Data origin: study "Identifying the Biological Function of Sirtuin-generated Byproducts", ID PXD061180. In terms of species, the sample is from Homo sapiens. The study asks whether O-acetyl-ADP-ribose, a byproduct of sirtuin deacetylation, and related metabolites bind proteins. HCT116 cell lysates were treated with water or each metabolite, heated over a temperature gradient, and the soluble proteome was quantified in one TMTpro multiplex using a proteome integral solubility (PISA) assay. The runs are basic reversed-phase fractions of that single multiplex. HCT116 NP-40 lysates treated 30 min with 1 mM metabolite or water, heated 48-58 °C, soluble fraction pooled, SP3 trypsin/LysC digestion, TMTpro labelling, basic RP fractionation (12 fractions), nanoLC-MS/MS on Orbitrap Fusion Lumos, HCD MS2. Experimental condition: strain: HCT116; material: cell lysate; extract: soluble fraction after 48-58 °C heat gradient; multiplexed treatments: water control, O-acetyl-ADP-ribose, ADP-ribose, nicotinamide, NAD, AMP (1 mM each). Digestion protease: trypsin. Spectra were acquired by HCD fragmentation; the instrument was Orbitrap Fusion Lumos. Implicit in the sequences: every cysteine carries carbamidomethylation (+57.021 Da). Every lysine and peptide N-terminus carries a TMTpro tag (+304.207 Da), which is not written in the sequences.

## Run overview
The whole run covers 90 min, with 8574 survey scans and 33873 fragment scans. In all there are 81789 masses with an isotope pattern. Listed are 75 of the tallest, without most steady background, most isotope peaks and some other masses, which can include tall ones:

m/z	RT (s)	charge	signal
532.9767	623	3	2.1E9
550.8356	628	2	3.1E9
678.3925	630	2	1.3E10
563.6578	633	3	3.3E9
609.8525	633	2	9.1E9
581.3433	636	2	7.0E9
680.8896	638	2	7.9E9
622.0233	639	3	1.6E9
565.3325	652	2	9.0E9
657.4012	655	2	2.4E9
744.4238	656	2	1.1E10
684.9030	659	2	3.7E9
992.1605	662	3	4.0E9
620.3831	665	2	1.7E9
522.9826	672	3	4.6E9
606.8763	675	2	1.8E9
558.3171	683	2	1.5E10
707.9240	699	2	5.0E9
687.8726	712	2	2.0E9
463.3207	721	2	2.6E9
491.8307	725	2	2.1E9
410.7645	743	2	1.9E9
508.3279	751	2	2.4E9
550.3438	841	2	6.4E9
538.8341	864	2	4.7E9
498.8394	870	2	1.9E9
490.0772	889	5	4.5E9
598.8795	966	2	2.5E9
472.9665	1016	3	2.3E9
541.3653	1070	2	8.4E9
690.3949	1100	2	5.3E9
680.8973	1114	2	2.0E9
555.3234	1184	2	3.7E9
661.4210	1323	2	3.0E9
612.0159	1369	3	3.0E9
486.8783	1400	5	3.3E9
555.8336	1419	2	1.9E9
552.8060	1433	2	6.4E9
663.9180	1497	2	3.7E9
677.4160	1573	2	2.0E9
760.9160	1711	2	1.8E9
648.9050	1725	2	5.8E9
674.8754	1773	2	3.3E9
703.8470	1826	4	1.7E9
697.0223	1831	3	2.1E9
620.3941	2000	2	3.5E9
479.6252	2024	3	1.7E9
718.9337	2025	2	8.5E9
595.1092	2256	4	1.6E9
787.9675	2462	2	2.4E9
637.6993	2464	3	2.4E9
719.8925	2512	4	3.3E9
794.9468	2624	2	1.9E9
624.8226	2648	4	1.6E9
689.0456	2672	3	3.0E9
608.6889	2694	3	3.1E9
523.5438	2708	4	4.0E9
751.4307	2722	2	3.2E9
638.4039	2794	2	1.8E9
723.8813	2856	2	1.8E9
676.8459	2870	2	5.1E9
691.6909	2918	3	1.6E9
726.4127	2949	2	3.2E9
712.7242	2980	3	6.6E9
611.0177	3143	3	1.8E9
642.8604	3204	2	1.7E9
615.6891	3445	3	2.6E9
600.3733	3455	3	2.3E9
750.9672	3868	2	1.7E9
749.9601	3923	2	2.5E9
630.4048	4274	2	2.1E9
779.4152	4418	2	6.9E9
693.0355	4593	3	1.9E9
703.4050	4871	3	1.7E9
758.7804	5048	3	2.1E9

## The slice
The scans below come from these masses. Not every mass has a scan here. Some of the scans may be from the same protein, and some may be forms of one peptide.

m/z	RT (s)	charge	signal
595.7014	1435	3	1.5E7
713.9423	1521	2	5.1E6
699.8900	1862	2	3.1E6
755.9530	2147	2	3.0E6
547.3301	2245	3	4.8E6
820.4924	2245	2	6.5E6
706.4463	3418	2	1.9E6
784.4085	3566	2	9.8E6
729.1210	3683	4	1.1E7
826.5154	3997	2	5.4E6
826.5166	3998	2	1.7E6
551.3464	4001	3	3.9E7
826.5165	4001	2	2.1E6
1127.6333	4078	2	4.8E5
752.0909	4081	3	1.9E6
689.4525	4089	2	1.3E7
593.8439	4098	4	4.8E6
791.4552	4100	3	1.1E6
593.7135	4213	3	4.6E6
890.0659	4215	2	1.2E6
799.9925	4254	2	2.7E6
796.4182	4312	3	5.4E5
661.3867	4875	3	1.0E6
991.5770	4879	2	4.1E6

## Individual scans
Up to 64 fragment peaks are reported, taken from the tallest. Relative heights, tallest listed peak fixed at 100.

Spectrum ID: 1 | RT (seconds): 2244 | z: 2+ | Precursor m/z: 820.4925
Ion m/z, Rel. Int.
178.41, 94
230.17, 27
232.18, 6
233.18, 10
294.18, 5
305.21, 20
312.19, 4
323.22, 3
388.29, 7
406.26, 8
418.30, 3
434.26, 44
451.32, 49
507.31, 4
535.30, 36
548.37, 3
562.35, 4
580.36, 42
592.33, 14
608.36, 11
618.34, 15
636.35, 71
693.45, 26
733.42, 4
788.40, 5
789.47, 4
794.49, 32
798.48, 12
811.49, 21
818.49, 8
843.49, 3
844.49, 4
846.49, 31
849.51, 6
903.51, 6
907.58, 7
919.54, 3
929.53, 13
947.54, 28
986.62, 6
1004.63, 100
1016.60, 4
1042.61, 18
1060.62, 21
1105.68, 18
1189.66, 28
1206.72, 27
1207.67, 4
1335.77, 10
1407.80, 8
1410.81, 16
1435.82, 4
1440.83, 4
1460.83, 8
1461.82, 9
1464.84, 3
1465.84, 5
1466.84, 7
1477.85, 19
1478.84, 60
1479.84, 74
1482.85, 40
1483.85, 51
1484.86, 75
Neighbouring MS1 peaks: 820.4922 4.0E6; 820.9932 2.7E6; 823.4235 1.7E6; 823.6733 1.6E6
Hits: {"ETTPLTIEK": 0.99}
Source protein: G1/S-specific cyclin-D3 (CCND3, P30281)
Peak labels: 294.18 = int. TPL-H2O | 305.21 = tag ion | 312.19 = int. TPL | 406.26 = a1 | 434.26 = b1 | 451.32 = y1 | 507.31 = a2 | 535.30 = b2 | 562.35 = y2-H2O | 580.36 = y2 | 608.36 = a3 | 618.34 = b3-H2O | 636.35 = b3 | 693.45 = y3 | 794.49 = y4 | 811.49 = precursor-H2O++ | 818.49 = a5 | 846.49 = b5 | 907.58 = y5 | 919.54 = a6 | 929.53 = b6-H2O | 947.54 = b6 | 986.62 = y6-H2O | 1004.63 = y6 | 1042.61 = b7-H2O | 1060.62 = b7 | 1105.68 = y7 | 1189.66 = b8 | 1206.72 = y8

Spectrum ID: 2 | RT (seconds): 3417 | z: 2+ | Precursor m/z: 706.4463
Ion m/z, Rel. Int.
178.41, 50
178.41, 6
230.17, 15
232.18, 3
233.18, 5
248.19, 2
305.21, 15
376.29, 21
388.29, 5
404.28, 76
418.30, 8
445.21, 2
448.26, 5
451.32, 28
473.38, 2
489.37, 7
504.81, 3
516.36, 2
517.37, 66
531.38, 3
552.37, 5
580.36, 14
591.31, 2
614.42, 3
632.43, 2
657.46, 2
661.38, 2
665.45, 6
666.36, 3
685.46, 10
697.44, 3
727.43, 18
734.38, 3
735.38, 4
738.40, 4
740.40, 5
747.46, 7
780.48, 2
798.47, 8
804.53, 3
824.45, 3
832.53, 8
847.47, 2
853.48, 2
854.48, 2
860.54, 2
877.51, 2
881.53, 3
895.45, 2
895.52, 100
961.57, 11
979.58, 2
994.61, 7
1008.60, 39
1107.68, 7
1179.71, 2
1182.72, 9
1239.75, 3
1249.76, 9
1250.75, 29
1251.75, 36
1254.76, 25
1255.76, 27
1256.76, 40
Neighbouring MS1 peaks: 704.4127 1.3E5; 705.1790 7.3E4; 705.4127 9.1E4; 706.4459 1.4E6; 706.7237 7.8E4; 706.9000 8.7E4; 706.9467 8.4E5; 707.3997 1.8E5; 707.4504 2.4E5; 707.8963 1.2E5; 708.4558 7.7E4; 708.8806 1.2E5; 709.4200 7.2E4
Hits: {"VLPAFEK": 0.99}
Source protein: Enhancer of mRNA-decapping protein 4 (EDC4, Q6P2E9)
Peak labels: 305.21 = tag ion | 376.29 = a1 | 404.28 = b1 | 445.21 = int. PAFE | 448.26 = y5++ | 451.32 = y1 | 489.37 = a2 | 504.81 = y6++ | 517.37 = b2 | 580.36 = y2 | 614.42 = b3 | 657.46 = a4 | 685.46 = b4 | 697.44 = precursor-H2O++ | 727.43 = y3 | 798.47 = y4 | 804.53 = a5 | 832.53 = b5 | 877.51 = y5-H2O | 895.52 = y5 | 961.57 = b6 | 1008.60 = y6

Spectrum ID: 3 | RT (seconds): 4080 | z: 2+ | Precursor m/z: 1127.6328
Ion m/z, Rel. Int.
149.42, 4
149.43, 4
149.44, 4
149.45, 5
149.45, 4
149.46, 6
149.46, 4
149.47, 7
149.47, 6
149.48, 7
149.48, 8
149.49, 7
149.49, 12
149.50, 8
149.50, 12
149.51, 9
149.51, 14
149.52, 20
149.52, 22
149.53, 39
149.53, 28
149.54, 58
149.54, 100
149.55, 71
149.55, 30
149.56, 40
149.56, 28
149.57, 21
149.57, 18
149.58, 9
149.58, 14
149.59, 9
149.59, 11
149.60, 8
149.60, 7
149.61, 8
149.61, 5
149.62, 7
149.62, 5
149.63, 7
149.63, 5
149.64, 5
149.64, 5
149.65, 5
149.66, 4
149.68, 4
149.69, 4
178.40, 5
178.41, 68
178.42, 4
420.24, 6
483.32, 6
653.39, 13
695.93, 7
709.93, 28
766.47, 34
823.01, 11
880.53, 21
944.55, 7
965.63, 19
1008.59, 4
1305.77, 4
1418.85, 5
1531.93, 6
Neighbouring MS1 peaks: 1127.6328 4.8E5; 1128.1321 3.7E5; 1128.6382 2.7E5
Hits: {"DLKPENLLIDQQGY": 0.90}
Source protein: cAMP-dependent protein kinase catalytic subunit alpha (PRKACA, P17612) (or a close relative)
Peak labels: 420.24 = b1 | 709.93 = b7++ | 766.47 = b8++ | 823.01 = b9++ | 880.53 = b10++ | 944.55 = b11++ | 965.63 = b3 | 1008.59 = b12++ | 1305.77 = b6 | 1418.85 = b7 | 1531.93 = b8

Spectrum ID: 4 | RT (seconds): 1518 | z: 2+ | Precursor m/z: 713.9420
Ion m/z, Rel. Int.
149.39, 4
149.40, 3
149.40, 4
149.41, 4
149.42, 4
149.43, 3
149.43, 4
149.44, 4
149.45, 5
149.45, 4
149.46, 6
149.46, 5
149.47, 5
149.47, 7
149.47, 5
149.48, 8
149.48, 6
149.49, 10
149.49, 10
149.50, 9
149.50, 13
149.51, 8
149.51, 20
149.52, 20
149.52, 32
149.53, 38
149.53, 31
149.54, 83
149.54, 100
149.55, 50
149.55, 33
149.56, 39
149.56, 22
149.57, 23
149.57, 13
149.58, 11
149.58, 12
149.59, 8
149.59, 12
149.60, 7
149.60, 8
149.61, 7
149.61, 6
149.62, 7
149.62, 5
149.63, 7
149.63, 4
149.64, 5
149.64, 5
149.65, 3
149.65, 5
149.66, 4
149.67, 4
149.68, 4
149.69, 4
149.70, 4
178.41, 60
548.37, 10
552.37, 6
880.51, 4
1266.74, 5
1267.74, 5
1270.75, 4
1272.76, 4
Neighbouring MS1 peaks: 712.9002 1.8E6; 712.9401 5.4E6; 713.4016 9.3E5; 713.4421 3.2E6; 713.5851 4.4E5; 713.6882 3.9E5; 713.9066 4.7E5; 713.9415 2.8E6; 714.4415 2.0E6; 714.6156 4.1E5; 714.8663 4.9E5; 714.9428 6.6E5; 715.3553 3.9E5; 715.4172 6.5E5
Hits: no reliable match

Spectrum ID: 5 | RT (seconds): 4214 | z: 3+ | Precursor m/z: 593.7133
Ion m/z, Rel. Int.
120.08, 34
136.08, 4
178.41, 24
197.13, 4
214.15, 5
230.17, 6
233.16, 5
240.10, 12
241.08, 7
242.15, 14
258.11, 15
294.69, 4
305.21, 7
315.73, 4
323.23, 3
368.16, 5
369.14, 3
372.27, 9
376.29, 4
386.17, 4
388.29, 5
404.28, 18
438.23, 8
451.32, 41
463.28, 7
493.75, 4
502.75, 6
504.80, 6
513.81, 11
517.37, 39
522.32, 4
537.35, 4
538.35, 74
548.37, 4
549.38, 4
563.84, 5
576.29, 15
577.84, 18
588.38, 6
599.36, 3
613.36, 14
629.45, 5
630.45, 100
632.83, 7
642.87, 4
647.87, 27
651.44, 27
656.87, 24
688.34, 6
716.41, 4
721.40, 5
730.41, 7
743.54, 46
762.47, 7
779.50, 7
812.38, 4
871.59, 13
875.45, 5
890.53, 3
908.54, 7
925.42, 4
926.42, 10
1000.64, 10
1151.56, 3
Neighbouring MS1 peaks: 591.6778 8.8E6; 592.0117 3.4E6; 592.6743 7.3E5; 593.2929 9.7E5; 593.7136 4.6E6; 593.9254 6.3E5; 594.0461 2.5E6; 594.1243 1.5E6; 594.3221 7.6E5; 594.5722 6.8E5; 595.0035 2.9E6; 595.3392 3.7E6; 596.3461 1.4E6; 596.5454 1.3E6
Hits: {"VILIQEQLSK": 0.99}
Source protein: DNA-directed RNA polymerase III subunit RPC2 (POLR3B, Q9NW08)
Peak labels: 214.15 = int. IQ-CO | 240.10 = int. QE-H2O | 242.15 = int. IQ | 258.11 = int. QE | 305.21 = tag ion | 368.16 = int. QEQ-H2O | 376.29 = a1 | 386.17 = int. QEQ | 404.28 = b1 | 451.32 = y1 | 517.37 = b2 | 538.35 = y2 | 630.45 = b3 | 651.44 = y3 | 743.54 = b4 | 762.47 = y4-NH3 | 779.50 = y4 | 871.59 = b5 | 890.53 = y5-H2O | 908.54 = y5 | 1000.64 = b6

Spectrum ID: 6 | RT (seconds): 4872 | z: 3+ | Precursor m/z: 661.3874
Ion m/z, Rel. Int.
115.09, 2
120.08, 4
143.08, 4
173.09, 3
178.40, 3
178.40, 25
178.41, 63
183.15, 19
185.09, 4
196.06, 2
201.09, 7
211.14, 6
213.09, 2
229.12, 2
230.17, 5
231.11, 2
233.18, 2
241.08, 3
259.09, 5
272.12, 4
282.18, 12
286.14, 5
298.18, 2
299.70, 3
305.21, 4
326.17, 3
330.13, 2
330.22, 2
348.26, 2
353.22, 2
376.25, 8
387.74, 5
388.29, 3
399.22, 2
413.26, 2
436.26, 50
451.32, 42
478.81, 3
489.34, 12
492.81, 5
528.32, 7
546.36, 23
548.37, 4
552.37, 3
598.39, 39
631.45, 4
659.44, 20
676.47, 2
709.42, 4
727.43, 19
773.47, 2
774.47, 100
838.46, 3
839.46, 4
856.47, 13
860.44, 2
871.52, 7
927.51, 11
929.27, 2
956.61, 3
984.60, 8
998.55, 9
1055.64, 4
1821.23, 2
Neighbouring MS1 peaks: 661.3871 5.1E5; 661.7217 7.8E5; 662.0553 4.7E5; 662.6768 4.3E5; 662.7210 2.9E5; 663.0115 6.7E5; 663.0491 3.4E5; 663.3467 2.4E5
Hits: {"ALGIDPIAAEEFK": 0.99}
Source protein: NAD-capped RNA hydrolase NUDT12 (NUDT12, Q9BQG2)
Peak labels: 115.09 = int. AA-CO | 120.08 = imm(F) | 143.08 = int. AA | 173.09 = int. AE-CO | 183.15 = int. PI-CO | 185.09 = int. DP-CO | 201.09 = int. AE | 211.14 = int. PI | 213.09 = int. DP | 229.12 = int. ID | 241.08 = int. EE-H2O | 259.09 = int. EE | 272.12 = int. AAE | 282.18 = int. PIA | 286.14 = int. GID | 299.70 = y2++ | 305.21 = tag ion | 326.17 = int. IDP | 330.13 = int. AEE | 348.26 = a1 | 353.22 = int. PIAA | 376.25 = b1 | 399.22 = int. LGID | 451.32 = y1 | 489.34 = b2 | 546.36 = b3 | 598.39 = y2 | 631.45 = a4 | 659.44 = b4 | 709.42 = y3-H2O | 727.43 = y3 | 774.47 = b5 | 838.46 = y4-H2O | 856.47 = y4 | 871.52 = b6 | 927.51 = y5 | 956.61 = a7 | 984.60 = b7 | 998.55 = y6 | 1055.64 = b8

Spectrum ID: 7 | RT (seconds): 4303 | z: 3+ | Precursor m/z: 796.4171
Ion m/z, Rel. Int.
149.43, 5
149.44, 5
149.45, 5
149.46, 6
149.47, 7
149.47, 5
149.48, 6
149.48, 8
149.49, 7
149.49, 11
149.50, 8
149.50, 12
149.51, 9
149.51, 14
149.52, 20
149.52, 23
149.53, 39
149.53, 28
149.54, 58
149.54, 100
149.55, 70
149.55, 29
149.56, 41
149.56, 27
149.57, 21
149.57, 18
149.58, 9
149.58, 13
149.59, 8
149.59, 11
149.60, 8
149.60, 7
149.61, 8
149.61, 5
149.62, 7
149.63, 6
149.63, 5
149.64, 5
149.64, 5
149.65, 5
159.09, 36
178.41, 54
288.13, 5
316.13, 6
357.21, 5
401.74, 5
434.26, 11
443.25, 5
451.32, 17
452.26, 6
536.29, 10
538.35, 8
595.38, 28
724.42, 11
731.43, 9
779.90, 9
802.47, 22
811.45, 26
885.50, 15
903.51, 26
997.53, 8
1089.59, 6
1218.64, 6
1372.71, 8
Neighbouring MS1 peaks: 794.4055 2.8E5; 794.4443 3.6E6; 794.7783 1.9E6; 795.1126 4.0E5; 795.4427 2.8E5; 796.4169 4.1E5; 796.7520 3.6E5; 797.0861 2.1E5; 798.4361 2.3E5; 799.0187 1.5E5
Hits: {"EPSLATWEATWSEGSK": 0.99}
Source protein: LIM domain only protein 7 (LMO7, Q8WWI1)
Peak labels: 159.09 = imm(W) | 434.26 = b1 | 451.32 = y1 | 538.35 = y2 | 595.38 = y3 | 724.42 = y4 | 731.43 = b4 | 802.47 = b5 | 811.45 = y5 | 885.50 = b6-H2O | 903.51 = b6 | 997.53 = y6 | 1089.59 = b7 | 1218.64 = b8 | 1372.71 = b10-H2O

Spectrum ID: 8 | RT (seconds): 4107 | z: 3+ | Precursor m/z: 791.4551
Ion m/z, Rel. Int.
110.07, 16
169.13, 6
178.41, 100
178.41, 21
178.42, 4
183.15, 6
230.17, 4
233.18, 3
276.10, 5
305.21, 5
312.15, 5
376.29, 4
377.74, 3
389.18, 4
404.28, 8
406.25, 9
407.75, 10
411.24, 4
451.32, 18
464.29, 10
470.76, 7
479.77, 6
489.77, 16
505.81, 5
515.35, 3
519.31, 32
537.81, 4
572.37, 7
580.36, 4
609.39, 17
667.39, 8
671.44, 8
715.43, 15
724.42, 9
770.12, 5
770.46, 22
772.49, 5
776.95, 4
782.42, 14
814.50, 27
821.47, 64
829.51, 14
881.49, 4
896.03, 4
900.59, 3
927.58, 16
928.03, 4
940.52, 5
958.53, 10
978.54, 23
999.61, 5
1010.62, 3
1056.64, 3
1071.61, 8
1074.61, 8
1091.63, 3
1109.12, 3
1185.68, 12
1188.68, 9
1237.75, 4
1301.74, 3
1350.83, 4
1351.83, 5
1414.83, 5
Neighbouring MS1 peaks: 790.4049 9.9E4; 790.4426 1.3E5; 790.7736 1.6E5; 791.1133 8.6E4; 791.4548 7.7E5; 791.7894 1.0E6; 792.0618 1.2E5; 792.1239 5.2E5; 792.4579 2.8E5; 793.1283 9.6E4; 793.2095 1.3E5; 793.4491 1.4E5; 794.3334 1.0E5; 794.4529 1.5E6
Hits: {"VDPVVIM[Oxidation]QVIHPDGTK": 0.99}
Source protein: NAD-capped RNA hydrolase NUDT12 (NUDT12, Q9BQG2)
Peak labels: 110.07 = imm(H) | 276.10 = int. M[Oxidation]Q | 305.21 = tag ion | 312.15 = int. DPV | 376.29 = a1 | 389.18 = int. IM[Oxidation]Q | 404.28 = b1 | 411.24 = y5++ | 451.32 = y1 | 470.76 = y6-H2O++ | 479.77 = y6++ | 519.31 = b2 | 609.39 = y3 | 715.43 = b4 | 724.42 = y4 | 770.12 = precursor-CH4SO+++ | 814.50 = b5 | 821.47 = y5 | 927.58 = b6 | 940.52 = y6-H2O | 958.53 = y6 | 1010.62 = b7-CH4SO | 1071.61 = y7 | 1074.61 = b7 | 1237.75 = b9-CH4SO | 1301.74 = b9 | 1350.83 = b10-CH4SO | 1351.83 = b10-CH4SO iso1 | 1414.83 = b10

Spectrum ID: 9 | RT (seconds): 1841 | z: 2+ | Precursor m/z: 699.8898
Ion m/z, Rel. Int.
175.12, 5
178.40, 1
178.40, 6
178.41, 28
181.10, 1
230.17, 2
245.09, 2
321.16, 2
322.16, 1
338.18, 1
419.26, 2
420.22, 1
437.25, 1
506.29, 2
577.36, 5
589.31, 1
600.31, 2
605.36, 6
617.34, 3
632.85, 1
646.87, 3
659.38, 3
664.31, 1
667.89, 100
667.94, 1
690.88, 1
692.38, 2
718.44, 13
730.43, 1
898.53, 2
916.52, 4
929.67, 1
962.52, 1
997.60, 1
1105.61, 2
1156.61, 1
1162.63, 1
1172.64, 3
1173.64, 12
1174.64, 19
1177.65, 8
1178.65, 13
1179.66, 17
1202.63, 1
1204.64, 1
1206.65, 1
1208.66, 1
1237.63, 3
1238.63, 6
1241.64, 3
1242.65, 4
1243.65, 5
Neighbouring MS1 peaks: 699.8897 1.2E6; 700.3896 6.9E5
Hits: {"NSVLPM[Oxidation]VYR": 0.90}
Source protein: SCY1-like protein 2 (SCYL2, Q6P3W7)
Peak labels: 175.12 = y1 | 321.16 = y2-NH3 | 338.18 = y2 | 419.26 = b1 | 420.22 = y3-NH3 | 437.25 = y3 | 506.29 = b2 | 577.36 = a3 | 605.36 = b3 | 617.34 = y5-CH4SO | 664.31 = y5-NH3 | 667.89 = precursor-CH4SO++ | 690.88 = precursor-H2O++ | 718.44 = b4 | 730.43 = y6-CH4SO | 898.53 = b6-CH4SO | 916.52 = y8-CH4SO | 997.60 = b7-CH4SO | 1206.65 = b8-H2O

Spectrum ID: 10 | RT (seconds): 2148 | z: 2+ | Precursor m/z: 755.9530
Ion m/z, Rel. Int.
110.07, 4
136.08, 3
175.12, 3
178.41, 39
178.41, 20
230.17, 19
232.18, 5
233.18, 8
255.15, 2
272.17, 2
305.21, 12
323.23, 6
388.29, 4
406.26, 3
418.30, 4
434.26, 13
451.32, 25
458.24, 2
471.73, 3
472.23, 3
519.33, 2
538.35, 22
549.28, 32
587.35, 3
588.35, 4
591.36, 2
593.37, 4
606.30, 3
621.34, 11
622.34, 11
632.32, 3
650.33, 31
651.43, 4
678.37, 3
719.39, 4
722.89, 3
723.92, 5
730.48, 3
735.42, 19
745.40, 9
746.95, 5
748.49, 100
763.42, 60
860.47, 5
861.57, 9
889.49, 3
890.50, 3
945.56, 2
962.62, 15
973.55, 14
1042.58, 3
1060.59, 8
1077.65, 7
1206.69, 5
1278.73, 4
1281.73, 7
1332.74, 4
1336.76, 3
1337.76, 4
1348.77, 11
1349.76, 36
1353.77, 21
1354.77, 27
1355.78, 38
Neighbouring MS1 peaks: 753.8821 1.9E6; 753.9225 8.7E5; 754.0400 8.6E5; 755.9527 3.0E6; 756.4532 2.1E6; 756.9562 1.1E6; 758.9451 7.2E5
Hits: {"EDTLPLSK": 0.99}
Source protein: Serine/threonine-protein phosphatase 4 regulatory subunit 3A (PPP4R3A, Q6IN85)
Peak labels: 305.21 = tag ion | 406.26 = a1 | 434.26 = b1 | 451.32 = y1 | 538.35 = y2 | 549.28 = b2 | 622.34 = a3 | 632.32 = b3-H2O | 650.33 = b3 | 651.43 = y3 | 730.48 = y4-H2O | 735.42 = a4 | 745.40 = b4-H2O | 746.95 = precursor-H2O++ | 748.49 = y4 | 763.42 = b4 | 860.47 = b5 | 861.57 = y5 | 945.56 = a6 | 962.62 = y6 | 973.55 = b6 | 1042.58 = b7-H2O | 1060.59 = b7 | 1077.65 = y7

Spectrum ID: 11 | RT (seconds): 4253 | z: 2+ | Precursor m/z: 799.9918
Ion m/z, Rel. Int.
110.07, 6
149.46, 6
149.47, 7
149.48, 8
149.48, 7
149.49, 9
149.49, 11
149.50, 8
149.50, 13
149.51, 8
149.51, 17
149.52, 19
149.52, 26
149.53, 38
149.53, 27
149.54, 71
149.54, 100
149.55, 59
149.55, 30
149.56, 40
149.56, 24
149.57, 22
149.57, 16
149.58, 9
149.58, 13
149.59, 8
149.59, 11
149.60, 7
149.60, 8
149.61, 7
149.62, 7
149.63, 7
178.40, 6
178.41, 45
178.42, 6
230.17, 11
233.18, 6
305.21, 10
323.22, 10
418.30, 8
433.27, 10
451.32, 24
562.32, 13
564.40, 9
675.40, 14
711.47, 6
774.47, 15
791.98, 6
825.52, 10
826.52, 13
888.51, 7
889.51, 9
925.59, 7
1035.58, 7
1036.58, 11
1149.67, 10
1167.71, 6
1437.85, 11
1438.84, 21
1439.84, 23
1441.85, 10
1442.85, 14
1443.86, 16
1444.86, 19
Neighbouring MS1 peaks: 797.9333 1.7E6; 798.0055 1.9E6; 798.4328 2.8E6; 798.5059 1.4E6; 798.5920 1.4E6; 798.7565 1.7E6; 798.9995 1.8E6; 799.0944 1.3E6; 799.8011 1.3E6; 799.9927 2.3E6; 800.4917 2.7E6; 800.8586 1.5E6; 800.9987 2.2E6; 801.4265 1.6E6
Hits: {"QELVNFLK": 0.90}
Source protein: Serine/threonine-protein phosphatase 4 regulatory subunit 3A (PPP4R3A, Q6IN85)
Peak labels: 305.21 = tag ion | 433.27 = b1 | 451.32 = y1 | 562.32 = b2 | 564.40 = y2 | 675.40 = b3 | 711.47 = y3 | 774.47 = b4 | 825.52 = y4 | 888.51 = b5 | 1035.58 = b6

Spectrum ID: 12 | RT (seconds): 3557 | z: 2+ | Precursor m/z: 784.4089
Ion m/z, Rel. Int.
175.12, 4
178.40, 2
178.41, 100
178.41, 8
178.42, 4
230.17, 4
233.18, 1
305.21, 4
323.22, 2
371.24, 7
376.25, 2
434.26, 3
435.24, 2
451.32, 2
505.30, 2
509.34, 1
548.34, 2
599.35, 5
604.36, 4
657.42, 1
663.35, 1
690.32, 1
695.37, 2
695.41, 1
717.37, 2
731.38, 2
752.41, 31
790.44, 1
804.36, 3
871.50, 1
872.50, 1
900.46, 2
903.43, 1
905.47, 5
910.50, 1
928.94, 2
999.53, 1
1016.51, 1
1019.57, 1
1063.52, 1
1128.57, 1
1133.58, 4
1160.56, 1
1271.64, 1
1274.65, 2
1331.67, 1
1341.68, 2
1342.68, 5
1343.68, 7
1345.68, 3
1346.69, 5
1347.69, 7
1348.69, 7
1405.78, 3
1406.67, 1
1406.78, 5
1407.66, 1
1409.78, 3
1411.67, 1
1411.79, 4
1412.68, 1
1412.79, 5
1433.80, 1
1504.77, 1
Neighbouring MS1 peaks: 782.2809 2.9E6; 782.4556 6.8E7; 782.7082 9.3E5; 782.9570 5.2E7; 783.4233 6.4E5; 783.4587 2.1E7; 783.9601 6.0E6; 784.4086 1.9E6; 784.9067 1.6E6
Hits: {"AEVWDLDM[Oxidation]LR": 0.90}
Source protein: Enhancer of mRNA-decapping protein 4 (EDC4, Q6P2E9)
Peak labels: 175.12 = y1 | 305.21 = tag ion | 371.24 = y3-CH4SO | 376.25 = b1 | 435.24 = y3 | 505.30 = b2 | 599.35 = y5-CH4SO | 604.36 = b3 | 663.35 = y5 | 752.41 = precursor-CH4SO++ | 790.44 = b4 | 900.46 = y7-CH4SO | 905.47 = b5 | 999.53 = y8-CH4SO | 1063.52 = y8 | 1128.57 = y9-CH4SO | 1133.58 = b7

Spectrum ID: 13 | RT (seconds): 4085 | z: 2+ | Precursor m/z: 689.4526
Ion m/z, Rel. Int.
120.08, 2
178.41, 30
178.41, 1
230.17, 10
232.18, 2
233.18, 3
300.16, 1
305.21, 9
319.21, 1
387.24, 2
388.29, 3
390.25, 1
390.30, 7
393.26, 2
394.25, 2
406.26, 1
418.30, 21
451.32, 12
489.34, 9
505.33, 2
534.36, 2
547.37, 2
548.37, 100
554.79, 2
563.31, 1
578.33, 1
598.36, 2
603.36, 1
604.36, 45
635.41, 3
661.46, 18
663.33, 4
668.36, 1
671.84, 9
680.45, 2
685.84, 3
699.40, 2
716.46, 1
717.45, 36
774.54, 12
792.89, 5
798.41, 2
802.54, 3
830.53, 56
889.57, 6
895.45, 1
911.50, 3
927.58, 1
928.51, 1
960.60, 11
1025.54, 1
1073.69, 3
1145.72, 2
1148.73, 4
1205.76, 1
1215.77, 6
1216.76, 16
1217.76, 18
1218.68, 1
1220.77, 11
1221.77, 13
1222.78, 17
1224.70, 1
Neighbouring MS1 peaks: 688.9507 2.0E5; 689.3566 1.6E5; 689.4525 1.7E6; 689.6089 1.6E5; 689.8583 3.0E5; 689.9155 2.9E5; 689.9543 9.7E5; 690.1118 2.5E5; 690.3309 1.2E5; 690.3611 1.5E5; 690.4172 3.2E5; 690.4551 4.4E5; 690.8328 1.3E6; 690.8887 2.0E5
Hits: {"IAVEIPK": 0.85}
Source protein: Protein O-glucosyltransferase 2 (POGLUT2, Q6UW63)
Peak labels: 300.16 = int. AVE | 305.21 = tag ion | 387.24 = y4-NH3++ | 390.30 = a1 | 418.30 = b1 | 451.32 = y1 | 489.34 = b2 | 548.37 = y2 | 661.46 = y3 | 680.45 = precursor-H2O++ | 717.45 = b4 | 802.54 = a5 | 830.53 = b5 | 889.57 = y5 | 927.58 = b6 | 960.60 = y6

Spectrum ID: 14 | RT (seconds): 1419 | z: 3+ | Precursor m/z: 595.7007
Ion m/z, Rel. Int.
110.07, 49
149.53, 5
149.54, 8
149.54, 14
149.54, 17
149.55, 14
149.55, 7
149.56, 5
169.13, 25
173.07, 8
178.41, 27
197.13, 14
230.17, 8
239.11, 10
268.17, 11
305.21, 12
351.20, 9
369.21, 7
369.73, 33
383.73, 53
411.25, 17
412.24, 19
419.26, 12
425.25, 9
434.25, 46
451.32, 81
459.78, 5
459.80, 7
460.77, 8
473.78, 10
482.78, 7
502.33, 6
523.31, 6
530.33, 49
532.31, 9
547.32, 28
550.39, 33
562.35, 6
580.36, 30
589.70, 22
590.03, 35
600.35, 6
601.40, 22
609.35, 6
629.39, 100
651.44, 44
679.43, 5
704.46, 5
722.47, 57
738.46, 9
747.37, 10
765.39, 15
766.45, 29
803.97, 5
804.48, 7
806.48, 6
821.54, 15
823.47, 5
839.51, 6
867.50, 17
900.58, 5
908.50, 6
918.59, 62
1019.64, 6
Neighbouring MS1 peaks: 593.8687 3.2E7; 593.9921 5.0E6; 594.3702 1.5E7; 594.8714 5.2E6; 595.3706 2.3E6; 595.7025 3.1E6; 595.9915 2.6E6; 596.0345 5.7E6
Hits: {"PQVHTPVATVK": 0.99}
Source protein: SCY1-like protein 2 (SCYL2, Q6P3W7)
Peak labels: 110.07 = imm(H) | 169.13 = int. PV-CO | 197.13 = int. PV | 239.11 = int. HT | 268.17 = int. PVA | 305.21 = tag ion | 369.21 = int. TPVA | 383.73 = b4++ | 425.25 = b5-H2O++ | 434.25 = b5++ | 451.32 = y1 | 459.80 = y6++ | 473.78 = b6-H2O++ | 482.78 = b6++ | 502.33 = a2 | 523.31 = b7-H2O++ | 530.33 = b2 | 532.31 = b7++ | 550.39 = y2 | 589.70 = precursor-H2O+++ | 590.03 = precursor-H2O+++ iso1 | 601.40 = a3 | 609.35 = b9-H2O++ | 629.39 = b3 | 651.44 = y3 | 704.46 = y4-H2O | 722.47 = y4 | 738.46 = a4 | 766.45 = b4 | 821.54 = y5 | 839.51 = a5 | 867.50 = b5 | 900.58 = y6-H2O | 918.59 = y6 | 1019.64 = y7

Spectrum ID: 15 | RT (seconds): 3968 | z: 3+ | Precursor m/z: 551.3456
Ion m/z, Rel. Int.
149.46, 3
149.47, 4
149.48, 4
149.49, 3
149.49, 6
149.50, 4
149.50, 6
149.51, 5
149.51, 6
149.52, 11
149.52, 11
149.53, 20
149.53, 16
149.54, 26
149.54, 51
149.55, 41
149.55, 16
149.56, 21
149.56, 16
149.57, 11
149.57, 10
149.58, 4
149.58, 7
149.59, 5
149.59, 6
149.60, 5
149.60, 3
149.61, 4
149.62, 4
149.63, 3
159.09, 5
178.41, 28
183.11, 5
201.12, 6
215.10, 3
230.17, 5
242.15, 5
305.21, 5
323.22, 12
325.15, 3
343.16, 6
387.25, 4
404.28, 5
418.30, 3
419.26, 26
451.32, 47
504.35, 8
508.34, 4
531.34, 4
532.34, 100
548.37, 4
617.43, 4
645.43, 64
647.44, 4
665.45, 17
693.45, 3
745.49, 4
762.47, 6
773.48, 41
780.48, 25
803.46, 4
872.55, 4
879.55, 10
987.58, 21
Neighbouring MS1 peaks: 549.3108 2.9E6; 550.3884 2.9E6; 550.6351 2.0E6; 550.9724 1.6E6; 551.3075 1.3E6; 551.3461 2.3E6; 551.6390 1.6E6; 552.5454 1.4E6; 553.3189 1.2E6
Hits: {"NLLQVDLTK": 0.99}
Source protein: cAMP-dependent protein kinase catalytic subunit alpha (PRKACA, P17612) (or a close relative)
Peak labels: 215.10 = int. VD | 242.15 = int. LQ | 305.21 = tag ion | 343.16 = int. QVD | 419.26 = b1 | 451.32 = y1 | 504.35 = a2 | 532.34 = b2 | 617.43 = a3 | 645.43 = b3 | 647.44 = y3-H2O | 665.45 = y3 | 745.49 = a4 | 762.47 = y4-H2O | 773.48 = b4 | 780.48 = y4 | 872.55 = b5 | 879.55 = y5 | 987.58 = b6

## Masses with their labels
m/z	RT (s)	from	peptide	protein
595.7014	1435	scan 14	PQVHTPVATVK	SCYL2
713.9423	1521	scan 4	no label	-
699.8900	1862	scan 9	NSVLPM[Oxidation]VYR	SCYL2
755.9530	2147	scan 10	EDTLPLSK	PPP4R3A
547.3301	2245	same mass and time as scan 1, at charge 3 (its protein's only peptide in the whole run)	ETTPLTIEK	CCND3 (rests on one peptide)
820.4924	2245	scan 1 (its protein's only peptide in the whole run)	ETTPLTIEK	CCND3 (rests on one peptide)
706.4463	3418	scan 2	VLPAFEK	EDC4
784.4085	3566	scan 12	AEVWDLDM[Oxidation]LR	EDC4
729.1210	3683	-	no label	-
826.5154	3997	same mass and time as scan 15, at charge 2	NLLQVDLTK	PRKACA (or a close relative)
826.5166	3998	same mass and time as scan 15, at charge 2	NLLQVDLTK	PRKACA (or a close relative)
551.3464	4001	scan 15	NLLQVDLTK	PRKACA (or a close relative)
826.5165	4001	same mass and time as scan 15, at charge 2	NLLQVDLTK	PRKACA (or a close relative)
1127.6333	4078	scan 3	DLKPENLLIDQQGY	PRKACA (or a close relative)
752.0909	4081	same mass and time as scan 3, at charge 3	DLKPENLLIDQQGY	PRKACA (or a close relative)
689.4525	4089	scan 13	IAVEIPK	POGLUT2
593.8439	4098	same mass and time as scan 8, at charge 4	VDPVVIM[Oxidation]QVIHPDGTK	NUDT12
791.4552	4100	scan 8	VDPVVIM[Oxidation]QVIHPDGTK	NUDT12
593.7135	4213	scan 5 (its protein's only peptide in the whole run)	VILIQEQLSK	POLR3B (rests on one peptide)
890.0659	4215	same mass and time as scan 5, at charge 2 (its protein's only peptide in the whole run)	VILIQEQLSK	POLR3B (rests on one peptide)
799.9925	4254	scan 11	QELVNFLK	PPP4R3A
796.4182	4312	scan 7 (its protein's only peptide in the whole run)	EPSLATWEATWSEGSK	LMO7 (rests on one peptide)
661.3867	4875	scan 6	ALGIDPIAAEEFK	NUDT12
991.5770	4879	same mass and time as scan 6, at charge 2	ALGIDPIAAEEFK	NUDT12

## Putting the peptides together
- Scans 2 and 12: 2 peptides of Enhancer of mRNA-decapping protein 4 (EDC4, Q6P2E9). These scans cover residues 264-273 and 1122-1128 of its 1401 residues.
- Scans 3 and 15: 2 peptides of cAMP-dependent protein kinase catalytic subunit alpha (PRKACA, P17612). These scans cover residues 167-180 and 272-280 of its 351 residues. Each could also come from a close relative.
- Scans 6 and 8: 2 peptides of NAD-capped RNA hydrolase NUDT12 (NUDT12, Q9BQG2). These scans cover residues 229-241 and 321-336 of its 462 residues.
- Scans 9 and 14: 2 peptides of SCY1-like protein 2 (SCYL2, Q6P3W7). These scans cover residues 447-455 and 704-714 of its 929 residues.
- Scans 10 and 11: 2 peptides of Serine/threonine-protein phosphatase 4 regulatory subunit 3A (PPP4R3A, Q6IN85). These scans cover residues 329-336 and 820-827 of its 833 residues.